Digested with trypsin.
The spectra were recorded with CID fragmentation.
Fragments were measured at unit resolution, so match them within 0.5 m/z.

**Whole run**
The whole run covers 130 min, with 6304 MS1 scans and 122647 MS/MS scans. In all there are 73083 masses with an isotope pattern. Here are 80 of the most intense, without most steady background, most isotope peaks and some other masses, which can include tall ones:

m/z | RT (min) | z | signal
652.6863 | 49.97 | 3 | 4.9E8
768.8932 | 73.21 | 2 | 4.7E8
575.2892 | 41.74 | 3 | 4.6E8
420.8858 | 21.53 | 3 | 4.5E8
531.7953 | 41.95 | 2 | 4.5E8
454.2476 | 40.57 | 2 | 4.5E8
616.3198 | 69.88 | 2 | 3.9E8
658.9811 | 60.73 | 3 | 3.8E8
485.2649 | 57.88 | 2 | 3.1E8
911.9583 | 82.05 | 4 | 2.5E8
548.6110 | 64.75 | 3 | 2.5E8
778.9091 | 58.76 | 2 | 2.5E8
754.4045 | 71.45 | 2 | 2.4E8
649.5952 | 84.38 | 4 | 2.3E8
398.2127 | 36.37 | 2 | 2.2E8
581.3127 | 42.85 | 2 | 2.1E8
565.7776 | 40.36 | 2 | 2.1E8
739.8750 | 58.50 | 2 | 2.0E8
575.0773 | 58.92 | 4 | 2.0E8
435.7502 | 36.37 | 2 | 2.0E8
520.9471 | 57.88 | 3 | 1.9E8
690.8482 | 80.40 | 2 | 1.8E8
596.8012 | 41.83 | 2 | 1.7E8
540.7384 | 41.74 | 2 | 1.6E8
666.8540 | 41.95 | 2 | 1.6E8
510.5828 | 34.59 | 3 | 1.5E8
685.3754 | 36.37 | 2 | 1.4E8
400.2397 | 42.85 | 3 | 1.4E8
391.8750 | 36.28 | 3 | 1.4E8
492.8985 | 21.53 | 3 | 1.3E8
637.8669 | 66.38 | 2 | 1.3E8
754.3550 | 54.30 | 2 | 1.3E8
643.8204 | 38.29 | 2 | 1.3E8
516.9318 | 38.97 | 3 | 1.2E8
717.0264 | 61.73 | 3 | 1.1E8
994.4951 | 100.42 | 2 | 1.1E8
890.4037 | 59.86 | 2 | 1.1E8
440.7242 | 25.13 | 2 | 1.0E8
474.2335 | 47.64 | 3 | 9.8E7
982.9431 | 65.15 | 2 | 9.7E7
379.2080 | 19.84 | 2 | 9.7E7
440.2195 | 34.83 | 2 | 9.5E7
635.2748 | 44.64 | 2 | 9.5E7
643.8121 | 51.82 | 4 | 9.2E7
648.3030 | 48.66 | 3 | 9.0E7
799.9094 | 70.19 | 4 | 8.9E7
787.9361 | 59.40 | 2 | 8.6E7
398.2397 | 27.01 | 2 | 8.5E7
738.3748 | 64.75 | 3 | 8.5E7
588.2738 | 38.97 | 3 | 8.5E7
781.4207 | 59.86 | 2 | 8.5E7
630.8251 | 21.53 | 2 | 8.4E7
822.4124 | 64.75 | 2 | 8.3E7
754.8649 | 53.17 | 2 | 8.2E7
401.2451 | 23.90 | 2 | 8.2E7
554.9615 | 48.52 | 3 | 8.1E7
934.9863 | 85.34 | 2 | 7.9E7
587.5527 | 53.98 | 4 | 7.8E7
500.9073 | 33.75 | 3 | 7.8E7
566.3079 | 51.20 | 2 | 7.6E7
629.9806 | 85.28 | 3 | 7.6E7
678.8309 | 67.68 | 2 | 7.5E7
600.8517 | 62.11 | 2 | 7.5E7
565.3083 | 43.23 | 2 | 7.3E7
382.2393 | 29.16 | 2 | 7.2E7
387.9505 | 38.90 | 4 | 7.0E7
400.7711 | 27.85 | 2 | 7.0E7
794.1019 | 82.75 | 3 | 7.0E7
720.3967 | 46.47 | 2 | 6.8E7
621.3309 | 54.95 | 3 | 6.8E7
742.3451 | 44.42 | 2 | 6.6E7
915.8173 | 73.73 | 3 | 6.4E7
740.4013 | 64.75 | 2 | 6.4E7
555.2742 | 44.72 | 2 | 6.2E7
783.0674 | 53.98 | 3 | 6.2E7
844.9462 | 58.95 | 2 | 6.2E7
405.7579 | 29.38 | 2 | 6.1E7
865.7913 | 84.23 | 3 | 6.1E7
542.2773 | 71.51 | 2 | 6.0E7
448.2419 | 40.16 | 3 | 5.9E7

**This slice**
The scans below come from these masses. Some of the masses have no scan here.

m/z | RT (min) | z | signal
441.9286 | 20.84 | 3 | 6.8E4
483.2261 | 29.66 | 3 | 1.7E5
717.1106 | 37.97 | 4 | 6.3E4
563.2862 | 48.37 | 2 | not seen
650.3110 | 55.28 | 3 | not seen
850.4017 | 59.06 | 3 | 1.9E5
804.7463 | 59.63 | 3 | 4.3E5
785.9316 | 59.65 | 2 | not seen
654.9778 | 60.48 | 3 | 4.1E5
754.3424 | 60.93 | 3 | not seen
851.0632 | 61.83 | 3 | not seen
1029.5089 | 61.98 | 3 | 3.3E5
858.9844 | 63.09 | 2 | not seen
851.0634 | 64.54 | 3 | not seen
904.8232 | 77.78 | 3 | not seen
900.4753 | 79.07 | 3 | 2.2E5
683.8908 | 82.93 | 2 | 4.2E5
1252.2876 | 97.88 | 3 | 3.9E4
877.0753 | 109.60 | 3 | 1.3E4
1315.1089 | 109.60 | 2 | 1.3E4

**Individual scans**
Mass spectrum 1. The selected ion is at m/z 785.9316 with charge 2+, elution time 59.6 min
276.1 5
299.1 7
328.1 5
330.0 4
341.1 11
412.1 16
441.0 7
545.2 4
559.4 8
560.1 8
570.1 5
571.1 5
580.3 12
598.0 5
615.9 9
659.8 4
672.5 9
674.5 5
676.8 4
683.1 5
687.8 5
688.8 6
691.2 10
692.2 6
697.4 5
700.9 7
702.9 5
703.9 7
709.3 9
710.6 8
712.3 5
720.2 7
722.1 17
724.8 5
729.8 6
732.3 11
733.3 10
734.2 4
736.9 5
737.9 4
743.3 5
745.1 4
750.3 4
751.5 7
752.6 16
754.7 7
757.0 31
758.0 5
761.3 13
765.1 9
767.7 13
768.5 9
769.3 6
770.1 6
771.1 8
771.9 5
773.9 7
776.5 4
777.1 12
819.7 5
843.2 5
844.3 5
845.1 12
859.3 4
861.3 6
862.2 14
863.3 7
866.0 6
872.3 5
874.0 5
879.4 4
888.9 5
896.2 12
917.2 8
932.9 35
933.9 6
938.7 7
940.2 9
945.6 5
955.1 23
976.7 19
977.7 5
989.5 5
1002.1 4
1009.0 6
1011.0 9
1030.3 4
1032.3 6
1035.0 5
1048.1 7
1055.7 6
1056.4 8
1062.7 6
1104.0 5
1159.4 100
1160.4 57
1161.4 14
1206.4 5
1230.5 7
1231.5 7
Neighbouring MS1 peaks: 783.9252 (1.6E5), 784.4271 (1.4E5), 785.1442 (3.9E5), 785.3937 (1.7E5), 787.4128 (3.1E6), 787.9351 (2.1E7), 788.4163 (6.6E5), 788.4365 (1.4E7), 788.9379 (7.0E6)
Fragment annotation:
545.2  y4+
761.3  y6+
862.2  y7+
1159.4  y10+
580.3  y10++
1230.5  y11+
615.9  y11++
672.5  y12++
341.1  b3+
412.1  b4+
709.3  b7+
743.3  y6-H2O+
691.2  b7-H2O+
879.4  b9-H2O+
863.3  y7+ isotope
1160.4  y10+ isotope
Peptide matches:
  LNLAPTVTSELEQR, probability 0.90

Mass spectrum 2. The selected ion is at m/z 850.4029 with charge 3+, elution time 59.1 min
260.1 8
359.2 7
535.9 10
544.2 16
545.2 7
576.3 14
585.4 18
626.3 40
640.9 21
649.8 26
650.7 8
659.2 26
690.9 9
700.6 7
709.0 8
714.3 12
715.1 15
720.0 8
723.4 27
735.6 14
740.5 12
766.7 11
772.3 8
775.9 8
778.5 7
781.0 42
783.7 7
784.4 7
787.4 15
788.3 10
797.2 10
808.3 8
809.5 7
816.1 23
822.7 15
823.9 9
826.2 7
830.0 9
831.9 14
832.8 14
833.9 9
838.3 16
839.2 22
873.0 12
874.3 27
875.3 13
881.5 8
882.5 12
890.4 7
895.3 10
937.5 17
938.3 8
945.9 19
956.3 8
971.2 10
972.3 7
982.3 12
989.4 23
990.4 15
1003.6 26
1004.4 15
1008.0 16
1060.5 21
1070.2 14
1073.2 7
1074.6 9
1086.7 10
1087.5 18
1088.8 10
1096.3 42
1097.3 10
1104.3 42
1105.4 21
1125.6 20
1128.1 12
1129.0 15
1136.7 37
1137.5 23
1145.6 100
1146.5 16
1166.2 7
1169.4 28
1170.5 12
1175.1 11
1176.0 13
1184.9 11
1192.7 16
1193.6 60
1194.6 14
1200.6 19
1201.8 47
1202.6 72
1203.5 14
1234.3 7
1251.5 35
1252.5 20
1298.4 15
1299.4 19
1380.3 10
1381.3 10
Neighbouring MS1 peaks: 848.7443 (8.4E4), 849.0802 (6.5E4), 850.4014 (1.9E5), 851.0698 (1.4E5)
Fragment annotation:
260.1  y2+
359.2  y3+
544.2  y5+
659.2  y6+
787.4  y7+
874.3  y8+
989.4  y9+
1104.3  y10+
1251.5  y11+
626.3  y11++
690.9  y12++
740.5  y13++
797.2  y14++
1125.6  y20++
1175.1  y21++
783.7  y21+++
956.3  b9+
535.9  b10++
1169.4  b11+
585.4  b11++
1298.4  b12+
649.8  b12++
723.4  b13++
781.0  b14++
838.3  b15++
945.9  b17++
1003.6  b18++
1060.5  b19++
1096.3  b20++
1145.6  b21++
1201.8  b22++
576.3  b11-H2O++
714.3  b13-H2O++
545.2  y5+ isotope
875.3  y8+ isotope
990.4  y9+ isotope
1105.4  y10+ isotope
1170.5  b11+ isotope
1252.5  y11+ isotope
Peptide matches:
  SIVNNGHSFNVEFDDSQDNAVLK, probability 0.99

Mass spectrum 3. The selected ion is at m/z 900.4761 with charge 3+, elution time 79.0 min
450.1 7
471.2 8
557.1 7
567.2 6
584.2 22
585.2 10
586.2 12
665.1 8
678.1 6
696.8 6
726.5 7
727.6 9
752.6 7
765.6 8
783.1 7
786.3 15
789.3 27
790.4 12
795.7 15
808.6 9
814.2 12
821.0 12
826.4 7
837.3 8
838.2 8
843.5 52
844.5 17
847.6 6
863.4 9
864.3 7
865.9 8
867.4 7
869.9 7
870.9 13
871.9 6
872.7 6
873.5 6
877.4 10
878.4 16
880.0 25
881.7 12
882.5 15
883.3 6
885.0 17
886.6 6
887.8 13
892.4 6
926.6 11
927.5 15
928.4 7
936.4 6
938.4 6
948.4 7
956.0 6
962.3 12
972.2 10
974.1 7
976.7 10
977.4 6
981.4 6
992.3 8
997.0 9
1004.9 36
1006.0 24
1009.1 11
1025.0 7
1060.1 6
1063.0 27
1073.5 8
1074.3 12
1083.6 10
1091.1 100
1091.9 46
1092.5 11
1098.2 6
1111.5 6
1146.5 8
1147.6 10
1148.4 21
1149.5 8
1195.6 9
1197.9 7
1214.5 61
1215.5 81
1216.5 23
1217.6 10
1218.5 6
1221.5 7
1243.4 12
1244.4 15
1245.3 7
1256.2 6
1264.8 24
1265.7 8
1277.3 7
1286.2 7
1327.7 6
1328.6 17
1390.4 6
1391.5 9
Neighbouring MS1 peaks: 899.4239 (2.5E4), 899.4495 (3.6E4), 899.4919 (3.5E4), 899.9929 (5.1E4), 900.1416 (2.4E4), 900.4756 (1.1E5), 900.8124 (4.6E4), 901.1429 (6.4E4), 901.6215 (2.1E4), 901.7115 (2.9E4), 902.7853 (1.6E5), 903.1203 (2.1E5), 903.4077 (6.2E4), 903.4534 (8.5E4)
Fragment annotation:
847.6  y7+
752.6  y13++
821.0  y14++
877.4  y15++
1004.9  y18++
1063.0  y19++
1147.6  y21++
765.6  y21+++
1264.8  y23++
843.5  y23+++
1195.6  b12+
926.6  b18++
976.7  y17++ or y8+
1091.1  y20++ or b21++
Peptide matches:
  AVSFIGN(+0.98)GVVIHLPGLFEEAEKNEK selected as M+1, probability 0.85

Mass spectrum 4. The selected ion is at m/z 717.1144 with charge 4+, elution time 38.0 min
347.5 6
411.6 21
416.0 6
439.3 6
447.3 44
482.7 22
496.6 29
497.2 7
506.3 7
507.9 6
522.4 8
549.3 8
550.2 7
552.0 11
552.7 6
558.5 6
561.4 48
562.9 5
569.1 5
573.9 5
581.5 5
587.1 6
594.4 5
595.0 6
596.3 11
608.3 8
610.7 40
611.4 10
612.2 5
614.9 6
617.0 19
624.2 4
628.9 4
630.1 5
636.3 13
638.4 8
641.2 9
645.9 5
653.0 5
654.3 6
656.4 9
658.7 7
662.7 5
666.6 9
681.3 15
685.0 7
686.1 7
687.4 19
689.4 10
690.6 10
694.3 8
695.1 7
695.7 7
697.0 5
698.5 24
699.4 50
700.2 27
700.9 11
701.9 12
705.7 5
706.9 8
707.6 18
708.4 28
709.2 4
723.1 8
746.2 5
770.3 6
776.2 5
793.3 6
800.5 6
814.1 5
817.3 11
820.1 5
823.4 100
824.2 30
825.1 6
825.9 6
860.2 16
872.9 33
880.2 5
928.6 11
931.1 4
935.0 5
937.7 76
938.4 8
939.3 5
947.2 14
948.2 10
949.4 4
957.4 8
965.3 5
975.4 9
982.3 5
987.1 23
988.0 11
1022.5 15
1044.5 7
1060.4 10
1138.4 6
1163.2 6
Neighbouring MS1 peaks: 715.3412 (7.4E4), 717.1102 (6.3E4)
Fragment annotation:
823.4  y16++
872.9  y17++
937.7  y18++
987.1  y19++
1022.5  y20++
694.3  b6+
411.6  b7++
447.3  b8++
561.4  b10++
610.7  b11++
699.4  b20+++
928.6  y18-H2O++
Peptide matches:
  RTLHEGQAVEVPDESSSSADKPELGVK, probability 0.90

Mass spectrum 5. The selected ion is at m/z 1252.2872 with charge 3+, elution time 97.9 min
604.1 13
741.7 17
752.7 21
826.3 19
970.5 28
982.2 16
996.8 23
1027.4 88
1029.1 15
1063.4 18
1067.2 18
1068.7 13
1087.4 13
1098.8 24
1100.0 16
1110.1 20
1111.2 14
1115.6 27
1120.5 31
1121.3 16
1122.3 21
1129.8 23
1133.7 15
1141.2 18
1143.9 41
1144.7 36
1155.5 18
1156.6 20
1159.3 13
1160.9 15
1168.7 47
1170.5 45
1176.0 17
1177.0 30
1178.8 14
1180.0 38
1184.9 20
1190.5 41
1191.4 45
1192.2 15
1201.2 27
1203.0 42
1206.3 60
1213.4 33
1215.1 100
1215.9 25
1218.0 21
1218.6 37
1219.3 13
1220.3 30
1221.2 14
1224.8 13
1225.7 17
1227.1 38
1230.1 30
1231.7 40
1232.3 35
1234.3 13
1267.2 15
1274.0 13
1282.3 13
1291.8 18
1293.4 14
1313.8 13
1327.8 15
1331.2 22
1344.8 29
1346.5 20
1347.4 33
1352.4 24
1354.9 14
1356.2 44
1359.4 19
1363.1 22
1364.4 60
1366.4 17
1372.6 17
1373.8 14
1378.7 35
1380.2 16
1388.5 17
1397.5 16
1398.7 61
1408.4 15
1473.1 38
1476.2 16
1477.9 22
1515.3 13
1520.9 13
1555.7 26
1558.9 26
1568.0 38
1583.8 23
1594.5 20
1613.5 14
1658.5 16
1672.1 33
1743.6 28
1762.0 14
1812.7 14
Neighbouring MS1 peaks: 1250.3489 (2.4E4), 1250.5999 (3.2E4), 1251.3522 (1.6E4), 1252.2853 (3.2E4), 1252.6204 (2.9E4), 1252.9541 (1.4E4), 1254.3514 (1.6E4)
Fragment annotation:
970.5  y9+
1027.4  y10+
1190.5  y11+
1378.7  y13+
1594.5  y15+
1380.2  y26++
1473.1  y28++
1672.1  y32++
1397.5  b14+
1364.4  b26++
Peptide matches:
  LNALNGLLEGSN(+0.98)SLSC(+57.02)VSSELTDTSYGPNLLEGLSK selected as M+1, probability 0.35
  LN(+0.98)ALNGLLEGSNSLSC(+57.02)VSSELTDTSYGPNLLEGLSK selected as M+1, probability 0.15
  LNALN(+0.98)GLLEGSN(+0.98)SLSC(+57.02)VSSELTDTSYGPNLLEGLSK, probability 0.10

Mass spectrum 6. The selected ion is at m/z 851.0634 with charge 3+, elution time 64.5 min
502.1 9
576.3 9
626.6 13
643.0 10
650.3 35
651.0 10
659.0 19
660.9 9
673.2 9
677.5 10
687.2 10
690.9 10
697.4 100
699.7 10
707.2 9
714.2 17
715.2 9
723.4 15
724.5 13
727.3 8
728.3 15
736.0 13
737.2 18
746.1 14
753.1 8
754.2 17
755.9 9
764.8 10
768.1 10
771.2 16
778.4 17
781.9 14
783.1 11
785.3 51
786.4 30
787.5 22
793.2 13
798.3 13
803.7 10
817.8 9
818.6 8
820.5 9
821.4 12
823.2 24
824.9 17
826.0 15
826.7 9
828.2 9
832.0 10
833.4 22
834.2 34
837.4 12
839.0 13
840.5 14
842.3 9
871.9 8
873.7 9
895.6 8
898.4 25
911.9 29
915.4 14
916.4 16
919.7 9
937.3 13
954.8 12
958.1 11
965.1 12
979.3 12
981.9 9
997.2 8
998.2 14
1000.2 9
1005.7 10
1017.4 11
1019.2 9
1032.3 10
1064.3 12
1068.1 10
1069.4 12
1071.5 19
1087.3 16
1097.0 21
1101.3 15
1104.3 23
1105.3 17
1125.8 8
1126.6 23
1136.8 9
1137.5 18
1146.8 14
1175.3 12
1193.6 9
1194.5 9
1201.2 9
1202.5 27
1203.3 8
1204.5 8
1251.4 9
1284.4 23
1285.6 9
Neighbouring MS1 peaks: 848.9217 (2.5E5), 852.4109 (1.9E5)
Fragment annotation:
1251.4  y11+
690.9  y12++
1071.5  b10+
650.3  b12++
839.0  b15++
1202.5  b22++
Peptide matches:
  SIVN(+0.98)NGHSFNVEFDDSQDNAVLK selected as M+1, probability 0.80

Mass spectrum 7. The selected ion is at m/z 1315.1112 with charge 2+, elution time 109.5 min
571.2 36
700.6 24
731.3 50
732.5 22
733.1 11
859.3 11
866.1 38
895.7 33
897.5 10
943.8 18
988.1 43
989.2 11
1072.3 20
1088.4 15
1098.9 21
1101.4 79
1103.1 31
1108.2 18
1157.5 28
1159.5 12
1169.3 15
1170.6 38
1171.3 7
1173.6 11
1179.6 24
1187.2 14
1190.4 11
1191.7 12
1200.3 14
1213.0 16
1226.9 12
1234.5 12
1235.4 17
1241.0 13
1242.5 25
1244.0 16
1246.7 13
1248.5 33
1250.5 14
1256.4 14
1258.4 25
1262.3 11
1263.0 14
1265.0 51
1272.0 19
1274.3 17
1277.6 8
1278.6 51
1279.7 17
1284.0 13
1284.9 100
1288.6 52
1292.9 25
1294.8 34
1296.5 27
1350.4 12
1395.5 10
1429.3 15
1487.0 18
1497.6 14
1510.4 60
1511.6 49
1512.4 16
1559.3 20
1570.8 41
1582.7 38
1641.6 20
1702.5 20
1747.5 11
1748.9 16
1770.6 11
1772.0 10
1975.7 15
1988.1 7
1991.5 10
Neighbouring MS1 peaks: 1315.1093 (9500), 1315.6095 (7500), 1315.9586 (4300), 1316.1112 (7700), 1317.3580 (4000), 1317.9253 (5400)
Fragment annotation:
571.2  y5+
731.3  y6+
859.3  y7+
988.1  y8+
1101.4  y9+
1200.3  y10+
866.1  b8+
1429.3  b13+
1641.6  b15+
1770.6  b16+
1108.2  b10-H2O+
1510.4  b14-H2O+
732.5  y6+ isotope
989.2  y8+ isotope
1511.6  b14-H2O+ isotope
Peptide matches:
  (-17.03)-QWPGDAVEMEMATVLEQC(+57.02)PSIVR, probability 0.90

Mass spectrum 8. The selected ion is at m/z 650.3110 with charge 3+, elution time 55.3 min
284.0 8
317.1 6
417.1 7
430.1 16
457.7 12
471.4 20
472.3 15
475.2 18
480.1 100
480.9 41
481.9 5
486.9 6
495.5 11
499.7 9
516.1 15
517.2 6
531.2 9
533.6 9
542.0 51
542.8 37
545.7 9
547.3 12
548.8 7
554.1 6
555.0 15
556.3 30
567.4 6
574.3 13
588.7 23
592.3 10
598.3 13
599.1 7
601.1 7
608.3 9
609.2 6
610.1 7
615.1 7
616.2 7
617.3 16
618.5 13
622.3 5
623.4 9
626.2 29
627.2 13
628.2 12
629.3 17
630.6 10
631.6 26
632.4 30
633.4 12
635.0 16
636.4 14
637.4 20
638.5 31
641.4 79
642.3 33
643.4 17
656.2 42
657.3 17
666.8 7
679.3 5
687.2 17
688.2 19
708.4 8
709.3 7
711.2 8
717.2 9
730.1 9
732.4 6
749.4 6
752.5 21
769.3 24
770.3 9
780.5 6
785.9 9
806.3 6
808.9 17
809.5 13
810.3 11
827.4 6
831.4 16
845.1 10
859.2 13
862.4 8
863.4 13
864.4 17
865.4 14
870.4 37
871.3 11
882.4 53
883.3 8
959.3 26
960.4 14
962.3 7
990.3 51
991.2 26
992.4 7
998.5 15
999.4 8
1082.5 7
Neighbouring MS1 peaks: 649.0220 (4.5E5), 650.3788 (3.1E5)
Fragment annotation:
417.1  y3+
516.1  y4+
617.3  y5+
862.4  y7+
480.1  y8++
545.7  y9++
687.2  b6+
430.1  b8++
990.3  b9+
666.8  b12++
717.2  b13++
831.4  b15++
574.3  b5+ or y10++
517.2  y4+ isotope
991.2  b9+ isotope
Peptide matches:
  KDENSIN(+0.98)GMPNMTVELR, probability 0.95

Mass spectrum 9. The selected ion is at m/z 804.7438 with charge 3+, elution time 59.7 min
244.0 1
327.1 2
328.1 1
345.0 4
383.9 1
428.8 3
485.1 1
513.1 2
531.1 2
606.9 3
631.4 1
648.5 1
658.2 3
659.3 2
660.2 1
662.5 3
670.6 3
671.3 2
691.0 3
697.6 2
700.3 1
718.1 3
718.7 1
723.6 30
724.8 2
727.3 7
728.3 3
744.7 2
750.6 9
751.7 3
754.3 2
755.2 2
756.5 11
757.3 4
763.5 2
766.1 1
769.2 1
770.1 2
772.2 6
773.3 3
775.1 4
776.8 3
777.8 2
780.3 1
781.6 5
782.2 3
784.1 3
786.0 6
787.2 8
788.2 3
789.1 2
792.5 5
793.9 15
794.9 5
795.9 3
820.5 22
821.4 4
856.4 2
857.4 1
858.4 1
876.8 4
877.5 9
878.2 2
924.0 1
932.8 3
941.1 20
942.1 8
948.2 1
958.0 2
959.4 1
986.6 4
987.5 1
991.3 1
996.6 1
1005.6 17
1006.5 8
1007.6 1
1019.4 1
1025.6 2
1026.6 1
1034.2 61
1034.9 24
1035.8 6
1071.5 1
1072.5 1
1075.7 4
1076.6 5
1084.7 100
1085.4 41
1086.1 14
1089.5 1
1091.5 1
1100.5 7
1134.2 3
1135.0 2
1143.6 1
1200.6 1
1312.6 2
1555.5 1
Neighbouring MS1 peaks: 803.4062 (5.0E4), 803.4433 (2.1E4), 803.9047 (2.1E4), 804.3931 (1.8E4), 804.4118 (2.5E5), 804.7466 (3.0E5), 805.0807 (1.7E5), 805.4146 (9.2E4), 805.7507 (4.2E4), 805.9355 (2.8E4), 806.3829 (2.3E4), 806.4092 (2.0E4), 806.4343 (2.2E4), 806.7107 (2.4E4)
Fragment annotation:
658.2  y6+
856.4  y8+
428.8  y8++
606.9  y11++
727.3  y13++
820.5  y14++
941.1  y16++
1005.6  y17++
1034.2  y18++
1084.7  y19++
723.6  y19+++
1134.2  y20++
756.5  y20+++
345.0  b4+
750.6  y20-H2O+++
327.1  b4-H2O+
513.1  b6-H2O+
754.3  b8-H2O+
857.4  y8+ isotope
Peptide matches:
  SGVTGEQIWLQINEPTPNDKGK selected as M+1, probability 0.90

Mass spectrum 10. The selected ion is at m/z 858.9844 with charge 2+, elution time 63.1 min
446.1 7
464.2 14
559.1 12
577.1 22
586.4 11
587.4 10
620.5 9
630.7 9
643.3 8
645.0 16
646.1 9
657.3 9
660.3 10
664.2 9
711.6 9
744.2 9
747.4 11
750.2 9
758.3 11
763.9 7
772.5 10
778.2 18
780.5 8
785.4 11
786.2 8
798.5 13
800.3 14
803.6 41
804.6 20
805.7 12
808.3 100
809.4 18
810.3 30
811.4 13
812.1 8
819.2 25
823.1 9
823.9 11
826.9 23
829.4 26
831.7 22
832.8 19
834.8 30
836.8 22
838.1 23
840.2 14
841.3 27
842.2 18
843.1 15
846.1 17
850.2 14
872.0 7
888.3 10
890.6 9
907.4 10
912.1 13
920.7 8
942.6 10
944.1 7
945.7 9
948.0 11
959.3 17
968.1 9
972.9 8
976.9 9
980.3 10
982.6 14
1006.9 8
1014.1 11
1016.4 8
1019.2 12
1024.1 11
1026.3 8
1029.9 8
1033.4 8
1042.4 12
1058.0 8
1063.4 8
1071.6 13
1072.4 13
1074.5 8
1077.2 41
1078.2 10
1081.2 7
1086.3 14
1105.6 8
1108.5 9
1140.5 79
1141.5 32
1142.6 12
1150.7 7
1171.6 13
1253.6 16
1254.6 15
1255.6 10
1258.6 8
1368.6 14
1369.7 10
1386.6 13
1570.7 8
Fragment annotation:
758.3  y7+
829.4  y8+
1140.5  y11+
1253.6  y12+
577.1  b5+
888.3  b8+
959.3  b9+
1072.4  b10+
1258.6  b12+
1386.6  b13+
446.1  b4-H2O+
559.1  b5-H2O+
1368.6  y13+ or b13-H2O+
1141.5  y11+ isotope
1254.6  y12+ isotope
Peptide matches:
  KGYDLPVDAISVQLAK, probability 0.99

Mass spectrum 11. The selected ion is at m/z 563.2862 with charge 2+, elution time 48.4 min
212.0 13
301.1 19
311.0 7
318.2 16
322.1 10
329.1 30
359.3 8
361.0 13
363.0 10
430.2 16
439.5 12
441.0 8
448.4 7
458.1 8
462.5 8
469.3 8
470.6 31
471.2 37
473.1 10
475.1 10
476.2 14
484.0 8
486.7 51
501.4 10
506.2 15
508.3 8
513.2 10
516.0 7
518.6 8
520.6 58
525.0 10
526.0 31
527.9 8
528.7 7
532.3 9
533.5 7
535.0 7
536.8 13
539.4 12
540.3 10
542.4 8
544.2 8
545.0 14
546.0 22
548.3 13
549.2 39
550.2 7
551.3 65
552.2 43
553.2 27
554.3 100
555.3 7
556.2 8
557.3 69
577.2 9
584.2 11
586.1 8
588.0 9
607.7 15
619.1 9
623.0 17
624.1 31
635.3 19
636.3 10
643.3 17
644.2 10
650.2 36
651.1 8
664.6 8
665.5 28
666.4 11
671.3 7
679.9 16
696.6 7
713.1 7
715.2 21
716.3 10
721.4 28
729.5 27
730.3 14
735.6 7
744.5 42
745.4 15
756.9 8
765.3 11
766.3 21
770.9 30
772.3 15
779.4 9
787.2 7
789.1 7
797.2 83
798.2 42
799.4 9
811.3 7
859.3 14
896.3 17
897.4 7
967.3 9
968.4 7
Fragment annotation:
549.2  y5+
650.2  y6+
797.2  y7+
896.3  y8+
967.3  y9+
535.0  y10++
329.1  b4+
476.2  b5+
577.2  b6+
212.0  b3-H2O+
311.0  b4-H2O+
458.1  b5-H2O+
301.1  a4+
554.3  precursor-H2O++
550.2  y5+ isotope
651.1  y6+ isotope
798.2  y7+ isotope
897.4  y8+ isotope
Peptide matches:
  GTAVFTCDIAK, probability 0.85

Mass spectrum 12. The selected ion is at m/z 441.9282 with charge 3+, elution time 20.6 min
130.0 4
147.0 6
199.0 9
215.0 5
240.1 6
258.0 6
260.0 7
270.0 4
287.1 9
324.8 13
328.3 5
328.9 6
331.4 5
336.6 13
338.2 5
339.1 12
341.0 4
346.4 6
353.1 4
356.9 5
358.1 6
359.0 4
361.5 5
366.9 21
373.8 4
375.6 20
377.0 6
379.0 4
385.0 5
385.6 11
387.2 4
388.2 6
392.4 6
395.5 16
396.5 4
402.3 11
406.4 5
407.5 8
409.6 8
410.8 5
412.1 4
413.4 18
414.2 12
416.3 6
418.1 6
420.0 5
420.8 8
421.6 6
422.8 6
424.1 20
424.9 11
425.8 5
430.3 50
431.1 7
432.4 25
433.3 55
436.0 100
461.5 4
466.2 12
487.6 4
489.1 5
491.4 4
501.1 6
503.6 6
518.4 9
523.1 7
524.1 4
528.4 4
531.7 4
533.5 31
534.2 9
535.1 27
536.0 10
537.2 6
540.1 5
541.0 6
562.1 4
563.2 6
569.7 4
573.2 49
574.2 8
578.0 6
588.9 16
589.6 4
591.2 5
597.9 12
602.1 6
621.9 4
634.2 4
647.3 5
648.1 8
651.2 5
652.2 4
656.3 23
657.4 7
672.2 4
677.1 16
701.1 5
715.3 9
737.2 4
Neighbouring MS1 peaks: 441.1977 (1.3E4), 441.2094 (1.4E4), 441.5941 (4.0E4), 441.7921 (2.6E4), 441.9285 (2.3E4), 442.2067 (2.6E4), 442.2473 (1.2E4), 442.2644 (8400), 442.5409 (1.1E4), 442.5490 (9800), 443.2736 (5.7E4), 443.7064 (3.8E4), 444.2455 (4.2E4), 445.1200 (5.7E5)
Fragment annotation:
147.0  y1+
573.2  y5+
336.6  y6++
533.5  y10++
597.9  y11++
375.6  b7++
366.9  b7-H2O++
424.1  b8++ or a4+
588.9  b11++ or y11-H2O++
574.2  y5+ isotope
Peptide matches:
  KEPPAKVPEVTK selected as M+1, probability 0.98

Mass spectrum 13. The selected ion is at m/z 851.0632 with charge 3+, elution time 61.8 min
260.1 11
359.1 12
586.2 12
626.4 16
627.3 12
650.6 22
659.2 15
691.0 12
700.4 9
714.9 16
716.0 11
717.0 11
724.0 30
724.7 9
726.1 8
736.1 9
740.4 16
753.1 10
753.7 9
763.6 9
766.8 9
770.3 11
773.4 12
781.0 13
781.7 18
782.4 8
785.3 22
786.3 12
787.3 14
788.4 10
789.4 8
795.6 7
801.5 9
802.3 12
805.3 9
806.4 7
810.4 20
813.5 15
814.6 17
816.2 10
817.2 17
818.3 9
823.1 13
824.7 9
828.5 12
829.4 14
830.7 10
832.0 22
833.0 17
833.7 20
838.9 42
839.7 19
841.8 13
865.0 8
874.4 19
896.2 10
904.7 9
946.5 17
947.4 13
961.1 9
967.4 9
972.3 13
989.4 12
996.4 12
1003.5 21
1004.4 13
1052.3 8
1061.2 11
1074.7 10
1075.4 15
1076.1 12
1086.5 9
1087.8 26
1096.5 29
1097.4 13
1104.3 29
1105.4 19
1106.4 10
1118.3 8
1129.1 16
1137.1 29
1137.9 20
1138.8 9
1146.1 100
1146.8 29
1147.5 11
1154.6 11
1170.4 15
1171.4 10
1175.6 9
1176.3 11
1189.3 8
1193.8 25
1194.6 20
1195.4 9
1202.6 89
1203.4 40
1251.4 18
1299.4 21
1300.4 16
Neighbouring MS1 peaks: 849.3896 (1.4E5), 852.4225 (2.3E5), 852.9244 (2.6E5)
Fragment annotation:
260.1  y2+
359.1  y3+
659.2  y6+
787.3  y7+
874.4  y8+
989.4  y9+
1104.3  y10+
1251.4  y11+
626.4  y11++
691.0  y12++
740.4  y13++
1175.6  y21++
586.2  b6+
810.4  b8+
1170.4  b11+
1299.4  b12+
724.0  b13++
838.9  b15++
946.5  b17++
1096.5  b20++
1146.1  b21++
1202.6  b22++
1105.4  y10+ isotope
1171.4  b11+ isotope
1300.4  b12+ isotope
Peptide matches:
  SIVN(+0.98)NGHSFNVEFDDSQDNAVLK selected as M+1, probability 0.70
  SIVNNGHSFN(+0.98)VEFDDSQDNAVLK selected as M+1, probability 0.20

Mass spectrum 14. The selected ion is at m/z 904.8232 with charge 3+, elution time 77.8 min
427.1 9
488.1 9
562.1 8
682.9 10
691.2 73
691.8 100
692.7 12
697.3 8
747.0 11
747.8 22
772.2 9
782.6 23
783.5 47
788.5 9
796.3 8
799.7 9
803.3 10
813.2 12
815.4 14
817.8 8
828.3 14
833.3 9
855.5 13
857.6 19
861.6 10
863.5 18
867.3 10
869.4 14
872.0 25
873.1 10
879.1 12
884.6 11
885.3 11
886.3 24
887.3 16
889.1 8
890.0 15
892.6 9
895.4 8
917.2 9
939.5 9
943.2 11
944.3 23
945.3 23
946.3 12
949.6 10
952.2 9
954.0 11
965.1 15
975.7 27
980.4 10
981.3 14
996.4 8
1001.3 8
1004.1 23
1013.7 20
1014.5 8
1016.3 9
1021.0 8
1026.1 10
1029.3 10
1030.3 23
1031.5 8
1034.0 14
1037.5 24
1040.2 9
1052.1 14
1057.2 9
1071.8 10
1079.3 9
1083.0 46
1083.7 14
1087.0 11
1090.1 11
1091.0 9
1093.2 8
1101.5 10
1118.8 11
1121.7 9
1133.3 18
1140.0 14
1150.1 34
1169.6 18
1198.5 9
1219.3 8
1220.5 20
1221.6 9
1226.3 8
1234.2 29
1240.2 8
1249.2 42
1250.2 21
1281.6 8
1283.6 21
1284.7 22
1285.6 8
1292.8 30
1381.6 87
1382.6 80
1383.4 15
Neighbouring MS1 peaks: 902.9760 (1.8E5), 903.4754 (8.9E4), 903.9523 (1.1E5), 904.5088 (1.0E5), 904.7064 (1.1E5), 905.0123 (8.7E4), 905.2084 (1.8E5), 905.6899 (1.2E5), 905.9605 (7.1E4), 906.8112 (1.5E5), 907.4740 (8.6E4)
Fragment annotation:
488.1  y4+
815.4  y7+
1220.5  y10+
1150.1  y20++
1249.2  y22++
1292.8  y23++
796.3  b8+
682.9  b13++
747.0  b14++
885.3  b16++
949.6  b17++
1013.7  b18++
1169.6  b21++
1234.2  b22++
1240.2  y22-H2O++
1283.6  b23++ or y23-H2O++
1221.6  y10+ isotope
Peptide matches:
  KSPTGPLDRDALLQYLEQQALEVK, probability 0.99

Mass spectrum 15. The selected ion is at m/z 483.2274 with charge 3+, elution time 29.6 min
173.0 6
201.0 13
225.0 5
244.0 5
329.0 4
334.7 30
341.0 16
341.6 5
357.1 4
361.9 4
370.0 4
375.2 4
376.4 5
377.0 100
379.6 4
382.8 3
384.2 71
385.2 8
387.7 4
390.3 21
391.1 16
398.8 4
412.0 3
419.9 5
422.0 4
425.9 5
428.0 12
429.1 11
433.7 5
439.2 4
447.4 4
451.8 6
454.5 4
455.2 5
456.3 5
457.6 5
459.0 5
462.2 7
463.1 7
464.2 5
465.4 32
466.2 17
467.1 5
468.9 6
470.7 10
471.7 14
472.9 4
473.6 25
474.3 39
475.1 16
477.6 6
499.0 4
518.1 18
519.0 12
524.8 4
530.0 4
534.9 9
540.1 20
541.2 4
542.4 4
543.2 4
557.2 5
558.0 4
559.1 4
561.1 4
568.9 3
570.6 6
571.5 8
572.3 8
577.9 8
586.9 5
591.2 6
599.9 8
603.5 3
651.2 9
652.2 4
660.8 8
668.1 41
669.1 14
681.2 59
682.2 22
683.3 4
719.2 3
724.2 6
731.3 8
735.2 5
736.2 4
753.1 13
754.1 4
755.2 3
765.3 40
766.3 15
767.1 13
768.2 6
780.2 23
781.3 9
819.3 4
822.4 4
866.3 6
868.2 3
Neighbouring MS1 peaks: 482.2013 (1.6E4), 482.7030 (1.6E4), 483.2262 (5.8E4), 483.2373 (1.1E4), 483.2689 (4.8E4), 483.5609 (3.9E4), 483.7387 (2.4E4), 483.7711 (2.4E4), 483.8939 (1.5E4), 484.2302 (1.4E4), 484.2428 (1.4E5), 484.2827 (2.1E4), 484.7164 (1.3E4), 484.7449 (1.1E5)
Fragment annotation:
518.1  y4+
681.2  y5+
341.0  y5++
780.2  y6+
391.1  y6++
540.1  b5+
668.1  b6+
334.7  b6++
384.2  b7++
465.4  b8++
651.2  b11++
541.2  b5+ isotope
669.1  b6+ isotope
682.2  y5+ isotope
781.3  y6+ isotope
Peptide matches:
  HIDCAQVYQNEK, probability 0.50
  HIDC(+57.02)AAVYQNEK, probability 0.50
More than one peptide fits the precursor and some of the fragments.

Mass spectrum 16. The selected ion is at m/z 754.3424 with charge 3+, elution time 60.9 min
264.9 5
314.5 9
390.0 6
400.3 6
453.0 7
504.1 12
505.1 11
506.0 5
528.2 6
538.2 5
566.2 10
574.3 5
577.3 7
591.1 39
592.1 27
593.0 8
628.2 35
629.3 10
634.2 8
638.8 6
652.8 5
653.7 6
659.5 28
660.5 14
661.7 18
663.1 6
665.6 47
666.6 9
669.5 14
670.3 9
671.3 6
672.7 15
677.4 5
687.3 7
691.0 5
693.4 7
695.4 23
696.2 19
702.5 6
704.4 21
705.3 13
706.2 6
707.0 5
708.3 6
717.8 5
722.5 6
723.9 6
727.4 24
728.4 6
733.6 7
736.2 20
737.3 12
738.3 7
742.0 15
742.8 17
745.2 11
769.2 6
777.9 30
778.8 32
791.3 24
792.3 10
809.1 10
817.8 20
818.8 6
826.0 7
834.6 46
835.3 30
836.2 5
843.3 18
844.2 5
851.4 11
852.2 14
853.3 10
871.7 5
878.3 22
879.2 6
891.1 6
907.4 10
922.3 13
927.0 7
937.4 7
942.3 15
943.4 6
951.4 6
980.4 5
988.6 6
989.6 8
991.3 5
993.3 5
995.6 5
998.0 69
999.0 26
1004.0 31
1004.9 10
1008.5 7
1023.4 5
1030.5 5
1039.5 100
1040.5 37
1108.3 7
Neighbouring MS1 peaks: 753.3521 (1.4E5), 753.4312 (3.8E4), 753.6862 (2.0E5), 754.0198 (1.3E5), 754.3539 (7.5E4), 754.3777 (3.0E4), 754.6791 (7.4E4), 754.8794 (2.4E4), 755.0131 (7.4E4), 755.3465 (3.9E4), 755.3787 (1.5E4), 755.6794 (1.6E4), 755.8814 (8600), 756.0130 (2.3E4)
Fragment annotation:
851.4  y7+
922.3  y8+
878.3  y14++
951.4  y15++
834.6  b14++
998.0  b17-H2O++
942.3  b16++ or y15-H2O++
Peptide matches:
  SVTAFFTWLREAEEESEDN selected as M+1, probability 0.98

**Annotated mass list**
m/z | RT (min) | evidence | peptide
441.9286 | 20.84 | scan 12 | KEPPAKVPEVTK selected as M+1
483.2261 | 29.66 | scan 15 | HIDCAQVYQNEK (only a guess)
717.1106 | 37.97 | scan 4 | RTLHEGQAVEVPDESSSSADKPELGVK
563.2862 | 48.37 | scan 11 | GTAVFTCDIAK
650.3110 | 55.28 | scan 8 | KDENSIN(+0.98)GMPNMTVELR
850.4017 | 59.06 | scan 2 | SIVNNGHSFNVEFDDSQDNAVLK
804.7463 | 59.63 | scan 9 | SGVTGEQIWLQINEPTPNDKGK selected as M+1
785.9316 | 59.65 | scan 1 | LNLAPTVTSELEQR
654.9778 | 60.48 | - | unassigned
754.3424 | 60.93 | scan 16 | SVTAFFTWLREAEEESEDN selected as M+1
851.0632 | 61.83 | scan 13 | SIVN(+0.98)NGHSFNVEFDDSQDNAVLK selected as M+1 (uncertain)
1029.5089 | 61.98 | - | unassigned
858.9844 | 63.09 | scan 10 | KGYDLPVDAISVQLAK
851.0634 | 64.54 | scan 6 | SIVN(+0.98)NGHSFNVEFDDSQDNAVLK selected as M+1 (uncertain)
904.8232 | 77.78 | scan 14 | KSPTGPLDRDALLQYLEQQALEVK
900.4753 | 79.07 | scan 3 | AVSFIGN(+0.98)GVVIHLPGLFEEAEKNEK selected as M+1
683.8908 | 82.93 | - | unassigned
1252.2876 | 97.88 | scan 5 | LNALNGLLEGSN(+0.98)SLSC(+57.02)VSSELTDTSYGPNLLEGLSK selected as M+1 (only a guess)
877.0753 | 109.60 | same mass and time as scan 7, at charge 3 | (-17.03)-QWPGDAVEMEMATVLEQC(+57.02)PSIVR
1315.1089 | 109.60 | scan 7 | (-17.03)-QWPGDAVEMEMATVLEQC(+57.02)PSIVR